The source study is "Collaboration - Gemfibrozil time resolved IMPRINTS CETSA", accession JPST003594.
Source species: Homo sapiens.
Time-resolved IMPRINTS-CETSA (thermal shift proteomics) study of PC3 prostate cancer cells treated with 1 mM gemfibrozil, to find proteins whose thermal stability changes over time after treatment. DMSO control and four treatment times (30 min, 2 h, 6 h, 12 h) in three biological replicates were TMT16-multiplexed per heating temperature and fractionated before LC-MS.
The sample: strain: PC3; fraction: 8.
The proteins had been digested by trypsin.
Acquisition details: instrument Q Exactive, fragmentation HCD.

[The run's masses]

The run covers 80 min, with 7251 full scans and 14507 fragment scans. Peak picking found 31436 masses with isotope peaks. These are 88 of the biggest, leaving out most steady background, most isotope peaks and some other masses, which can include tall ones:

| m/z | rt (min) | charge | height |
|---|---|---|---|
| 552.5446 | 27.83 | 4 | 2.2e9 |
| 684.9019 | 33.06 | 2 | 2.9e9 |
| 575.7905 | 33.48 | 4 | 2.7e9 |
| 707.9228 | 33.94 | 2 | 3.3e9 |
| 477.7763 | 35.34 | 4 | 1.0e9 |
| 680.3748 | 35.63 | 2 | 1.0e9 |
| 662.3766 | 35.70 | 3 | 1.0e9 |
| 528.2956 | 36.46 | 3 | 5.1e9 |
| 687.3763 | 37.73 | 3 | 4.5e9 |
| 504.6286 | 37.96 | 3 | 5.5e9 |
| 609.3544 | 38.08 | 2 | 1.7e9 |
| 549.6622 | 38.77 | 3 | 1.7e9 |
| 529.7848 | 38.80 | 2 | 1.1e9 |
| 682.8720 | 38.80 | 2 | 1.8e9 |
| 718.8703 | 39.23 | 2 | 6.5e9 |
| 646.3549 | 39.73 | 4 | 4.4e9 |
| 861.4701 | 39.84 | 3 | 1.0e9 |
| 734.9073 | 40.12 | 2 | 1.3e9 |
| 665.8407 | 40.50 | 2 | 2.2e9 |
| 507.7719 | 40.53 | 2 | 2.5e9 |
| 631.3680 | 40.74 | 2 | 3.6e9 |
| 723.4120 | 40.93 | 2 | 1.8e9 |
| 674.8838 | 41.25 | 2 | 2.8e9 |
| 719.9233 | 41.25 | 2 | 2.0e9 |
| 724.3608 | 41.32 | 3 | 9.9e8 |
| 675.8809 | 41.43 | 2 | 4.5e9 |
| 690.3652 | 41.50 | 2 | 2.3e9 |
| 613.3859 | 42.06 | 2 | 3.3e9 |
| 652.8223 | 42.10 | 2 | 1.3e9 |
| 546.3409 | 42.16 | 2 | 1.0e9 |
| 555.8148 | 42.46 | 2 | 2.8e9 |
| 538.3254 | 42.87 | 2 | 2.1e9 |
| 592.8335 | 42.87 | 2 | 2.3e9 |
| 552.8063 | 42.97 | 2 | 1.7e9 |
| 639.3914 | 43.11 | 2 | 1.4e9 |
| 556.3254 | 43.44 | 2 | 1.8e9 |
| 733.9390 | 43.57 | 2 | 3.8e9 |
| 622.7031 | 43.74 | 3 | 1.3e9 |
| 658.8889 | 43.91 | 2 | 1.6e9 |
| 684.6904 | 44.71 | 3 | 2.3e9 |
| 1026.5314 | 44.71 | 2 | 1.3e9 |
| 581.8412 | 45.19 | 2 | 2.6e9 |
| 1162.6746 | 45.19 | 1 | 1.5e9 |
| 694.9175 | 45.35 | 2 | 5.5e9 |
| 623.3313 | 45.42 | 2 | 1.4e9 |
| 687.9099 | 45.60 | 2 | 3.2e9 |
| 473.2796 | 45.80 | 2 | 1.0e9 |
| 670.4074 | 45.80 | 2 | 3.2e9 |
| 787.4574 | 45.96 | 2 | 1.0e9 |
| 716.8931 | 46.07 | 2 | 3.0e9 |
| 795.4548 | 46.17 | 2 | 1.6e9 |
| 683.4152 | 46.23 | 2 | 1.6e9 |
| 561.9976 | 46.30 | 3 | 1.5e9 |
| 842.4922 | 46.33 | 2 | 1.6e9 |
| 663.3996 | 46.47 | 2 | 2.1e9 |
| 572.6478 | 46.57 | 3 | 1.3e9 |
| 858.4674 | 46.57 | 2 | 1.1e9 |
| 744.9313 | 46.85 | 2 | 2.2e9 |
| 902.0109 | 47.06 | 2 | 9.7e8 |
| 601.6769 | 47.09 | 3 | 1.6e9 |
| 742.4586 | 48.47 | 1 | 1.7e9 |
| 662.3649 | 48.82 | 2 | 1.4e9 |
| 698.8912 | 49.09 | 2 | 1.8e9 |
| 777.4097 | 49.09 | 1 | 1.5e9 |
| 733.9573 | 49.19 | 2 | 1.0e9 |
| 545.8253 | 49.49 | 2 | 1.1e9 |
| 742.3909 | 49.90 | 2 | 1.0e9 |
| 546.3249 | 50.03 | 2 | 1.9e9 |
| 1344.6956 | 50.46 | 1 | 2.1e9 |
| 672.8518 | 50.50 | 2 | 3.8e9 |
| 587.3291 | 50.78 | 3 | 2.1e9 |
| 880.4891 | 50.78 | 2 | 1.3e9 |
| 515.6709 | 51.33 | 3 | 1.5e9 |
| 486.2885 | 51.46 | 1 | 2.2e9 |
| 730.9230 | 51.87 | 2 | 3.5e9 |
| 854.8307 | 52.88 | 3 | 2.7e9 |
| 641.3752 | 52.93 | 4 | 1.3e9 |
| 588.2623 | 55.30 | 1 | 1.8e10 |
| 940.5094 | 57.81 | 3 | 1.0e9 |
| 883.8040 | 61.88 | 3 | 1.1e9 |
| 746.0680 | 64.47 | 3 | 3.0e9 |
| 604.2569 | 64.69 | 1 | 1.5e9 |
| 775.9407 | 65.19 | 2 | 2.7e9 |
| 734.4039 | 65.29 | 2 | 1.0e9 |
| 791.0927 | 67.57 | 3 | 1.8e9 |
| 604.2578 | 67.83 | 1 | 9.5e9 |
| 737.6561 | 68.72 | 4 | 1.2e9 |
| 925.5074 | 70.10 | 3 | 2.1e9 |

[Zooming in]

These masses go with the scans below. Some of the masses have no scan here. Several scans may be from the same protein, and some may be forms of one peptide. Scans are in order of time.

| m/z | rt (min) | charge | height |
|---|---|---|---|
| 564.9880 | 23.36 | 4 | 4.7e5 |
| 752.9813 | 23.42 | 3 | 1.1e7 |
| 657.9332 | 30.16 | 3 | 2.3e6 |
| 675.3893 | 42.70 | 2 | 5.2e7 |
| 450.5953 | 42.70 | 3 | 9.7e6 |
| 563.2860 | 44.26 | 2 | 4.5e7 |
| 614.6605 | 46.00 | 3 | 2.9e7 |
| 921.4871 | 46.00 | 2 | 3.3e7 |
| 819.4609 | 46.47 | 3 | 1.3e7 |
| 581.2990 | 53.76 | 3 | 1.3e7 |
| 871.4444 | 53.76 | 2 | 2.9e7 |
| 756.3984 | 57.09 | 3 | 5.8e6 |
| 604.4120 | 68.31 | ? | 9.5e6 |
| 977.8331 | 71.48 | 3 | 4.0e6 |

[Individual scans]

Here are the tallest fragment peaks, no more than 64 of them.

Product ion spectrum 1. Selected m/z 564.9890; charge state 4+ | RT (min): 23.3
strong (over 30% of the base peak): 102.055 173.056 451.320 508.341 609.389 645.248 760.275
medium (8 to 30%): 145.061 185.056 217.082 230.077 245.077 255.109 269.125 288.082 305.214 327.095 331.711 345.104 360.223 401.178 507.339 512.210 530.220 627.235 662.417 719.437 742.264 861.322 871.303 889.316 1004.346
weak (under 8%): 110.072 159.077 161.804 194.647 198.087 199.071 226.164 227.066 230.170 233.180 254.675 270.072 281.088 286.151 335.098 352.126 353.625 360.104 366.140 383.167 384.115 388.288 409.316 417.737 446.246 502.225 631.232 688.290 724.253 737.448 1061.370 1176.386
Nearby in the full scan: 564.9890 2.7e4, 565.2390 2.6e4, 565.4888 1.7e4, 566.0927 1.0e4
Match: ERDEDDEDGDGDGDGATGK[TMTpro]
Confidence: 0.99
Other possibilities: none found
Matched peaks: y1 = 451.320, y1^2+ = 226.164, y2 = 508.341, y2^2+ = 254.675, y3 = 609.389, y5 = 737.448, b2 = 286.151, b3 = 401.178, b4 = 530.220, b5 = 645.248, b6 = 760.275, b7 = 889.316, b8 = 1004.346, b9 = 1061.370, b10 = 1176.386, y4-18 = 662.417, y4-18^2+ = 331.711, y5-18 = 719.437, y5-18^2+ = 360.223, y6-18^2+ = 417.737, y7-18^2+ = 446.246, b2-17 = 269.125, b3-18 = 383.167, b4-18 = 512.210, b5-18 = 627.235, b6-18 = 742.264, b7-18 = 871.303, a1 = 102.055, a4 = 502.225, a7 = 861.322, internal DG-28 = 145.061, internal TG = 159.077, internal DG = 173.056, internal DE-28 = 217.082, internal DE-18 = 227.066, internal GDG = 230.077, internal DE = 245.077, internal DGD = 288.082, internal DGDG = 345.104, internal DED = 360.104, whole tag = 305.214

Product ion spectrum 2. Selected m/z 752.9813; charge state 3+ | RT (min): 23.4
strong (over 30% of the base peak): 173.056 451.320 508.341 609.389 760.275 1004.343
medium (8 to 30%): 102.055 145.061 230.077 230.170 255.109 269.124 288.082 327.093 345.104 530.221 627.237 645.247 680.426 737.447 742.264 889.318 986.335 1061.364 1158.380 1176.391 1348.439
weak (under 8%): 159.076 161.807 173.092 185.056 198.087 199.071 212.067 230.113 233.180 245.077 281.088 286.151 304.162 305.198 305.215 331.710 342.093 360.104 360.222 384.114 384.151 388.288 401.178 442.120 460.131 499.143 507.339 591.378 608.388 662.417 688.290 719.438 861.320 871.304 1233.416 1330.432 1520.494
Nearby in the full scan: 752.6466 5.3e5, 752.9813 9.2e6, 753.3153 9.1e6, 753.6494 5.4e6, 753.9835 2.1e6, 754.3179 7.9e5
Same neutral mass as scan 1, in a different charge state and at about the same time. Recurring here: that scan's b7, b8, b9, b10, y1, y2, y3 and y5.
Match: ERDEDDEDGDGDGDGATGK[TMTpro]
Confidence: 0.99
Other possibilities: none found
Matched peaks: y1 = 451.320, y2 = 508.341, y3 = 609.389, y3^2+ = 305.198, y4 = 680.426, y5 = 737.447, b2 = 286.151, b3 = 401.178, b4 = 530.221, b5 = 645.247, b6 = 760.275, b7 = 889.318, b8 = 1004.343, b9 = 1061.364, b10 = 1176.391, b11 = 1233.416, b12 = 1348.439, b14 = 1520.494, y3-18 = 591.378, y4-18 = 662.417, y4-18^2+ = 331.710, y5-18 = 719.438, y5-18^2+ = 360.222, b2-17 = 269.124, b3-17 = 384.151, b5-18 = 627.237, b6-18 = 742.264, b7-18 = 871.304, b8-18 = 986.335, b10-18 = 1158.380, b12-18 = 1330.432, a1 = 102.055, a7 = 861.320, internal DG-28 = 145.061, internal TG = 159.076, internal DG = 173.056, internal AT = 173.092, internal GDG = 230.077, internal GAT = 230.113, internal DE = 245.077, internal DGD = 288.082, internal DED-18 = 342.093, internal DGDG = 345.104, internal DED = 360.104, whole tag = 305.215

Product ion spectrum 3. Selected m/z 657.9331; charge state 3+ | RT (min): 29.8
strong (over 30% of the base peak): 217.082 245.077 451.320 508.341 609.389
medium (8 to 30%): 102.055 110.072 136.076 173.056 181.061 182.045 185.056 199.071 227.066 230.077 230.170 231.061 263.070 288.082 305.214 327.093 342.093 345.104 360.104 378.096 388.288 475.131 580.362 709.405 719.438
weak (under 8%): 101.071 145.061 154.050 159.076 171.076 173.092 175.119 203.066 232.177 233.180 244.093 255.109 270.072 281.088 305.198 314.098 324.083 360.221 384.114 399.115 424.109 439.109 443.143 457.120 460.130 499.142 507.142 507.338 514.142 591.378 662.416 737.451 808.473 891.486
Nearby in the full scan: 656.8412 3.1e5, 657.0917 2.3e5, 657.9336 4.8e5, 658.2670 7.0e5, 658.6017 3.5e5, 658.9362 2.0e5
Against scan 2, this peptide measures about 285.14 Da lighter. Shared peaks include scan 2's y1, y2, y3, y3^2+ and y5. Moved by the same mass: scan 2's b4 to 245.077 (b2 here), b5 to 360.104 (b3 here), b6 to 475.131 (b4 here).
Match: DEDDEDGDGDGDGATGK[TMTpro]
Confidence: 0.90
Other possibilities: none found
Matched peaks: y1 = 451.320, y2 = 508.341, y3 = 609.389, y3^2+ = 305.198, y5 = 737.451, b2 = 245.077, b3 = 360.104, b4 = 475.131, y3-18 = 591.378, y4-18 = 662.416, y5-18 = 719.438, y5-18^2+ = 360.221, y7-18 = 891.486, b2-18 = 227.066, b3-18 = 342.093, b4-18 = 457.120, a2 = 217.082, internal DG-28 = 145.061, internal TG = 159.076, internal DG = 173.056, internal AT = 173.092, internal DD-28 = 203.066, internal GDG = 230.077, internal DD = 231.061, internal DGA = 244.093, internal DGD = 288.082, internal DGDG = 345.104, E immonium = 102.055, whole tag = 305.214

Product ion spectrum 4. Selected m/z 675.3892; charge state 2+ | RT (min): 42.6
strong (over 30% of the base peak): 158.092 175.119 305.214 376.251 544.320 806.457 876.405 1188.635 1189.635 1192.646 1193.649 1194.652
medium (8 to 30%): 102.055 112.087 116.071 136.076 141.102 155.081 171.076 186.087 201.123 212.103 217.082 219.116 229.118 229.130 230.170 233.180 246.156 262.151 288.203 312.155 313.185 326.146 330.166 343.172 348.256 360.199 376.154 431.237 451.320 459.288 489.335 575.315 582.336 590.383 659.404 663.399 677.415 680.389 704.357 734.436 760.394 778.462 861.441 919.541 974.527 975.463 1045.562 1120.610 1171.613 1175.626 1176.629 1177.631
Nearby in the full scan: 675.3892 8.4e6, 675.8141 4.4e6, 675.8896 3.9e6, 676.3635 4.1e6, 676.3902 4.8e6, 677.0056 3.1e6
Match: [TMTpro]-ALTSELANAR
Confidence: 0.99
Other possibilities: none found
Matched peaks: y1 = 175.119, y2 = 246.156, y3 = 360.199, y4 = 431.237, y5 = 544.320, y7 = 760.394, y8 = 861.441, y9 = 974.527, b1 = 376.251, b2 = 489.335, b3 = 590.383, b4 = 677.415, b5 = 806.457, b6 = 919.541, y1-17 = 158.092, y2-17 = 229.130, y3-17 = 343.172, b4-18 = 659.404, a1 = 348.256, a5 = 778.462, internal SEL-18 = 312.155, internal SEL = 330.166, E immonium = 102.055, R-17 immonium = 112.087, whole tag = 305.214

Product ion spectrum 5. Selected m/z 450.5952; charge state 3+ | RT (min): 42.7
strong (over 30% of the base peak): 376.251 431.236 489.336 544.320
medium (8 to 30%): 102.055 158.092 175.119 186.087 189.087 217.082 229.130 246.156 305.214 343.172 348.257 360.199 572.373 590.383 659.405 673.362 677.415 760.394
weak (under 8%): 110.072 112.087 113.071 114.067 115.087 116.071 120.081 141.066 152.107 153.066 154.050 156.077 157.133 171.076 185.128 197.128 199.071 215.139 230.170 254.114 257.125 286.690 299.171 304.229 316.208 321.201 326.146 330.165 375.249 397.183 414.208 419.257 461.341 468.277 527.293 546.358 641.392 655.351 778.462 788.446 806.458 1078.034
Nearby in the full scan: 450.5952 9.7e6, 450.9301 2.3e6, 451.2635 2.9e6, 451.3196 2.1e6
The same neutral mass as scan 4, at another charge and at about the same time. Recurring here: that scan's b4, b5, y1, y2, y3, y4, y5 and y7.
Match: [TMTpro]-ALTSELANAR
Confidence: 0.99
Other possibilities: none found
Matched peaks: y1 = 175.119, y2 = 246.156, y3 = 360.199, y4 = 431.236, y5 = 544.320, y6 = 673.362, y7 = 760.394, b1 = 376.251, b2 = 489.336, b3 = 590.383, b4 = 677.415, b5 = 806.458, y1-17 = 158.092, y2-17 = 229.130, y3-17 = 343.172, y4-17 = 414.208, y5-17 = 527.293, y6-18 = 655.351, b3-18 = 572.373, b4-18 = 659.405, b5-18 = 788.446, a1 = 348.257, a2 = 461.341, a5 = 778.462, internal LA-28 = 157.133, internal TS-18 = 171.076, internal LA = 185.128, internal AN = 186.087, internal TS = 189.087, internal LT-18 = 197.128, internal SE-18 = 199.071, internal LT = 215.139, internal SE = 217.082, internal ANA = 257.125, internal LAN = 299.171, internal SEL = 330.165, E immonium = 102.055, R-17 immonium = 112.087, whole tag = 305.214

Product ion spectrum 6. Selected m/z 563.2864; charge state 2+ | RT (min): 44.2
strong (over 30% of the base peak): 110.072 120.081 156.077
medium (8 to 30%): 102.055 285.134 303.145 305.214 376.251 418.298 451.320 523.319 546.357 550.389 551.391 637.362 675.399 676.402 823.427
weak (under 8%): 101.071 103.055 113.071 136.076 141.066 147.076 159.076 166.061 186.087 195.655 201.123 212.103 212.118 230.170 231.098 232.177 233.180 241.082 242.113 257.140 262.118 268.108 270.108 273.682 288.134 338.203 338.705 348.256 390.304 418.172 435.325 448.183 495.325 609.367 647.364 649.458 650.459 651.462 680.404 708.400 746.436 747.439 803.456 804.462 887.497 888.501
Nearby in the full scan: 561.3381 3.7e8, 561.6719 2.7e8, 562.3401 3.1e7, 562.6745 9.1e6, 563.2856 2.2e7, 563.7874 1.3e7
Match: [TMTpro]-AFNADFH
Confidence: 0.99
Other possibilities: none found
Matched peaks: y1 = 156.077, y2 = 303.145, y3 = 418.172, b1 = 376.251, b2 = 523.319, b3 = 637.362, b4 = 708.400, b5 = 823.427, y2-18 = 285.134, a1 = 348.256, a2 = 495.325, a3 = 609.367, a4 = 680.404, internal NA = 186.087, internal FN = 262.118, internal FNAD = 448.183, H immonium = 110.072, F immonium = 120.081, whole tag = 305.214

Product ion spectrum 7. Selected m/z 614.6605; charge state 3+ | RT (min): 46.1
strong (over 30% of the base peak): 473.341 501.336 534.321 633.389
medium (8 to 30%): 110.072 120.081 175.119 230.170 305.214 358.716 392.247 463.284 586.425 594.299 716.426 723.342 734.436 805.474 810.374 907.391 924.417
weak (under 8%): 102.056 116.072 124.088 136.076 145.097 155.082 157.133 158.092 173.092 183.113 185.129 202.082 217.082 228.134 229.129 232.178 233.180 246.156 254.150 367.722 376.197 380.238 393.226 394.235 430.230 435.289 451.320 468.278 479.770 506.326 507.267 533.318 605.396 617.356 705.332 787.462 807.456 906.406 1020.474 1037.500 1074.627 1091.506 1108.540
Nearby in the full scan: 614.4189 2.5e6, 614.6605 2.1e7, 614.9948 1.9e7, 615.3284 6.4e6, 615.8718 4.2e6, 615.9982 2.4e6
Match: [TMTpro]-SAAVTALNSESNFAR
Confidence: 0.99
Other possibilities: none found
Matched peaks: y1 = 175.119, y2 = 246.156, y3 = 393.226, y4 = 507.267, y5 = 594.299, y6 = 723.342, y7 = 810.374, y8 = 924.417, y9 = 1037.500, y10 = 1108.540, b1 = 392.247, b2 = 463.284, b3 = 534.321, b4 = 633.389, b5 = 734.436, b6 = 805.474, y1-17 = 158.092, y2-17 = 229.129, y3-17 = 376.197, y6-18 = 705.332, y8-18 = 906.406, y8-17 = 907.391, y9-17 = 1020.474, y10-17 = 1091.506, b5-18 = 716.426, b6-18 = 787.462, a2 = 435.289, a3 = 506.326, a4 = 605.396, internal TA-28 = 145.097, internal TA-18 = 155.082, internal AL-28 = 157.133, internal TA = 173.092, internal AL = 185.129, internal NS = 202.082, internal SE = 217.082, internal LN = 228.134, E immonium = 102.056, F immonium = 120.081, whole tag = 305.214

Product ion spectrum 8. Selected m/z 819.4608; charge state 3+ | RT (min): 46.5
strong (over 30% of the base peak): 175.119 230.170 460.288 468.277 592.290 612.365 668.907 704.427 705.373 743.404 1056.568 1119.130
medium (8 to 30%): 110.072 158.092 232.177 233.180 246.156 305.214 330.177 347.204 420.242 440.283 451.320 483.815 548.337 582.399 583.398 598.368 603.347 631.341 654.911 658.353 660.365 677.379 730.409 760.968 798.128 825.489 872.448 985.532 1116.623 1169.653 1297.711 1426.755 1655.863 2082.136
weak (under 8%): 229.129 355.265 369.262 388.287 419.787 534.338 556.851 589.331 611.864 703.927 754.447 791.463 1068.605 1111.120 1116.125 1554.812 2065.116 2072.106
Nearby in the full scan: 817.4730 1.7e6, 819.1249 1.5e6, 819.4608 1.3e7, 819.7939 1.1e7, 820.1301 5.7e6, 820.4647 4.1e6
Match: [TMTpro]-K[TMTpro]TQEQLALEM[Oxidation]AELTAR
Confidence: 0.99
Other possibilities: none found
Matched peaks: y1 = 175.119, y2 = 246.156, y3 = 347.204, y4 = 460.288, y5 = 589.331, y6 = 660.365, b1^2+ = 369.262, b2^2+ = 419.787, b3^2+ = 483.815, b4^2+ = 548.337, b5^2+ = 612.365, b6^2+ = 668.907, b7^2+ = 704.427, b8^2+ = 760.968, b9^2+ = 825.489, y1-17 = 158.092, y2-17 = 229.129, y3-17 = 330.177, y7-64 = 743.404, y8-64 = 872.448, y9-64 = 985.532, y10-64 = 1056.568, y11-64 = 1169.653, y12-64 = 1297.711, y13-64 = 1426.755, y14-64 = 1554.812, y15-64 = 1655.863, precursor-64^3+ = 798.128, whole tag = 305.214

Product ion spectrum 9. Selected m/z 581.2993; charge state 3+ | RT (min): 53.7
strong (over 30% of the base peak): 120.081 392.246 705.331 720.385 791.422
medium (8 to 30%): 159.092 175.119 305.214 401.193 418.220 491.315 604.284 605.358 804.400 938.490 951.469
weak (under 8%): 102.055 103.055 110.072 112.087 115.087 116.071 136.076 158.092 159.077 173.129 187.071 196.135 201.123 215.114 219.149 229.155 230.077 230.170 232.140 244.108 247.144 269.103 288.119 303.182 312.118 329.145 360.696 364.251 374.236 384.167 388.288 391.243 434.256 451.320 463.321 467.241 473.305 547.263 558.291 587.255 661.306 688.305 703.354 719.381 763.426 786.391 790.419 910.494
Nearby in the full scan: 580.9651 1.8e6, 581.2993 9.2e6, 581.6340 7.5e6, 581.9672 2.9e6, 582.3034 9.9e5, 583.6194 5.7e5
Match: [TMTpro]-SVNDAFVTGEWGR
Confidence: 0.99
Other possibilities: none found
Matched peaks: y1 = 175.119, y2 = 232.140, y3 = 418.220, y4 = 547.263, y5 = 604.284, y6 = 705.331, y7 = 804.400, y8 = 951.469, b1 = 392.246, b2 = 491.315, b3 = 605.358, b4 = 720.385, b5 = 791.422, b6 = 938.490, y1-17 = 158.092, y2-17 = 215.114, y3-17 = 401.193, y5-17 = 587.255, y6-17 = 688.305, y7-18 = 786.391, b2-18 = 473.305, b4-17 = 703.354, a1 = 364.251, a2 = 463.321, a5 = 763.426, a6 = 910.494, internal TG = 159.077, internal VT-28 = 173.129, internal DA = 187.071, internal VT = 201.123, internal FV-28 = 219.149, internal ND = 230.077, internal WG = 244.108, internal FV = 247.144, internal TGE = 288.119, internal VND = 329.145, E immonium = 102.055, R-17 immonium = 112.087, F immonium = 120.081, W immonium = 159.092, whole tag = 305.214

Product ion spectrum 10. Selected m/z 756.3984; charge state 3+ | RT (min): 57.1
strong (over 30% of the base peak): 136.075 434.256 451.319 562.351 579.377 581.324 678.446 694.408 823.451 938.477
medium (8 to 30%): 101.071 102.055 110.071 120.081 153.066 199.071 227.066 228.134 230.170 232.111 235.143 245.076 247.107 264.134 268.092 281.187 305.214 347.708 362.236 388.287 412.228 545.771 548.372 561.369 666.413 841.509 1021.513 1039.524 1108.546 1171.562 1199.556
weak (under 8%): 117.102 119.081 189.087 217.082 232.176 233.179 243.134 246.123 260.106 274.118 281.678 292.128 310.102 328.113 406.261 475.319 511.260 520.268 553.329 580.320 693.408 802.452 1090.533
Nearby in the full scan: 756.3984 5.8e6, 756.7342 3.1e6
Match: [TMTpro]-EFLEDTC[Carbamidomethyl]VQYVQK[TMTpro]
Confidence: 0.99
Other possibilities: none found
Matched peaks: y1 = 451.319, y2 = 579.377, y3 = 678.446, y4 = 841.509, b1 = 434.256, b2 = 581.324, b3 = 694.408, b4 = 823.451, b5 = 938.477, b6 = 1039.524, b7 = 1199.556, y2-18 = 561.369, y2-17 = 562.351, y2-17^2+ = 281.678, b6-18 = 1021.513, a1 = 406.261, a2 = 553.329, a3 = 666.413, a7 = 1171.562, internal DT-28 = 189.087, internal DT-18 = 199.071, internal DT = 217.082, internal ED-18 = 227.066, internal VQ = 228.134, internal C[Carbamidomethyl]V-28 = 232.111, internal LE = 243.134, internal ED = 245.076, internal C[Carbamidomethyl]V = 260.106, internal QY-28 = 264.134, internal QY = 292.128, Q immonium = 101.071, E immonium = 102.055, F immonium = 120.081, Y immonium = 136.075, whole tag = 305.214

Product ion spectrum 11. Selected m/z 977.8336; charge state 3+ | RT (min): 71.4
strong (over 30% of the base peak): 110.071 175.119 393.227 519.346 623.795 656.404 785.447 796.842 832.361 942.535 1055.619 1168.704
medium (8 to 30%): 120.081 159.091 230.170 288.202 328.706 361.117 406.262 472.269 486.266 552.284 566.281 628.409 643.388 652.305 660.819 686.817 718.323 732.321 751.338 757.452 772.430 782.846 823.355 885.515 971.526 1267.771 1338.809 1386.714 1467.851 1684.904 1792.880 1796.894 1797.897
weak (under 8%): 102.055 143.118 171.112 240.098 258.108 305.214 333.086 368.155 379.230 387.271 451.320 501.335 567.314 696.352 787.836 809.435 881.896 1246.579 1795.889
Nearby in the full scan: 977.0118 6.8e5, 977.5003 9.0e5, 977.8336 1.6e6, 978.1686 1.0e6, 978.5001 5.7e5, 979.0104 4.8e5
Match: [TMTpro]-TLHEWC[Carbamidomethyl]DGC[Carbamidomethyl]EAVLLGIEQQVLR via the M+1 peak
Confidence: 0.99
Other possibilities: none found
Matched peaks: y1 = 175.119, y2 = 288.202, y3 = 387.271, y5 = 643.388, y6 = 772.430, y7 = 885.515, y8 = 942.535, y9 = 1055.619, y10 = 1168.704, y11 = 1267.771, y12 = 1338.809, y13 = 1467.851, y15 = 1684.904, b1 = 406.262, b2 = 519.346, b3 = 656.404, b3^2+ = 328.706, b4 = 785.447, b4^2+ = 393.227, b5 = 971.526, b5^2+ = 486.266, b6^2+ = 566.281, b7 = 1246.579, b7^2+ = 623.795, b8^2+ = 652.305, b9^2+ = 732.321, b10^2+ = 796.842, b11^2+ = 832.361, b12^2+ = 881.896, b2-18 = 501.335, b10-18^2+ = 787.836, b11-18^2+ = 823.355, a3 = 628.409, a4 = 757.452, internal AV-28 = 143.118, internal AV = 171.112, internal EQ-18 = 240.098, internal EQ = 258.108, internal C[Carbamidomethyl]DG = 333.086, internal C[Carbamidomethyl]EA = 361.117, E immonium = 102.055, H immonium = 110.071, W immonium = 159.091, whole tag = 305.214

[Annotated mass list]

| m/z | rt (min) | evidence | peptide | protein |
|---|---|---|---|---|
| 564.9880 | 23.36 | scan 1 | ERDEDDEDGDGDGDGATGK[TMTpro] | METAP2 |
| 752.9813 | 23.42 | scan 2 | ERDEDDEDGDGDGDGATGK[TMTpro] | METAP2 |
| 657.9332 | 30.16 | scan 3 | DEDDEDGDGDGDGATGK[TMTpro] | METAP2 |
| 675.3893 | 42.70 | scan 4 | [TMTpro]-ALTSELANAR | MSN |
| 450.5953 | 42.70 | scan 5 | [TMTpro]-ALTSELANAR | MSN |
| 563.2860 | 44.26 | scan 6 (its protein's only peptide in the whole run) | [TMTpro]-AFNADFH | IVD (rests on one peptide) |
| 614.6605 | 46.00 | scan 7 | [TMTpro]-SAAVTALNSESNFAR | CS |
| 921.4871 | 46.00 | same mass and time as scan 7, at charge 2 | [TMTpro]-SAAVTALNSESNFAR | CS |
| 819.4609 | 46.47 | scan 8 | [TMTpro]-K[TMTpro]TQEQLALEM[Oxidation]AELTAR | MSN |
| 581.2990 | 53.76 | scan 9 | [TMTpro]-SVNDAFVTGEWGR | PRDX5 |
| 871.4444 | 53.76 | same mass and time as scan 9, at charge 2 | [TMTpro]-SVNDAFVTGEWGR | PRDX5 |
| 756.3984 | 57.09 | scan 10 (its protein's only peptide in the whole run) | [TMTpro]-EFLEDTC[Carbamidomethyl]VQYVQK[TMTpro] | PROCR (rests on one peptide) |
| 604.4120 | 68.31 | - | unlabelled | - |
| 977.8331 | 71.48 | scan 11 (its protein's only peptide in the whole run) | [TMTpro]-TLHEWC[Carbamidomethyl]DGC[Carbamidomethyl]EAVLLGIEQQVLR via the M+1 peak | COPS7B (rests on one peptide) |

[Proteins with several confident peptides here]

- Scans 1, 2 and 3: 2 peptides of Methionine aminopeptidase 2 (METAP2, P50579). These scans cover residues 80-98 of its 478 residues.
- Scans 4, 5 and 8: 2 peptides of Moesin (MSN, P26038). These scans cover residues 412-427 and 524-533 of its 577 residues.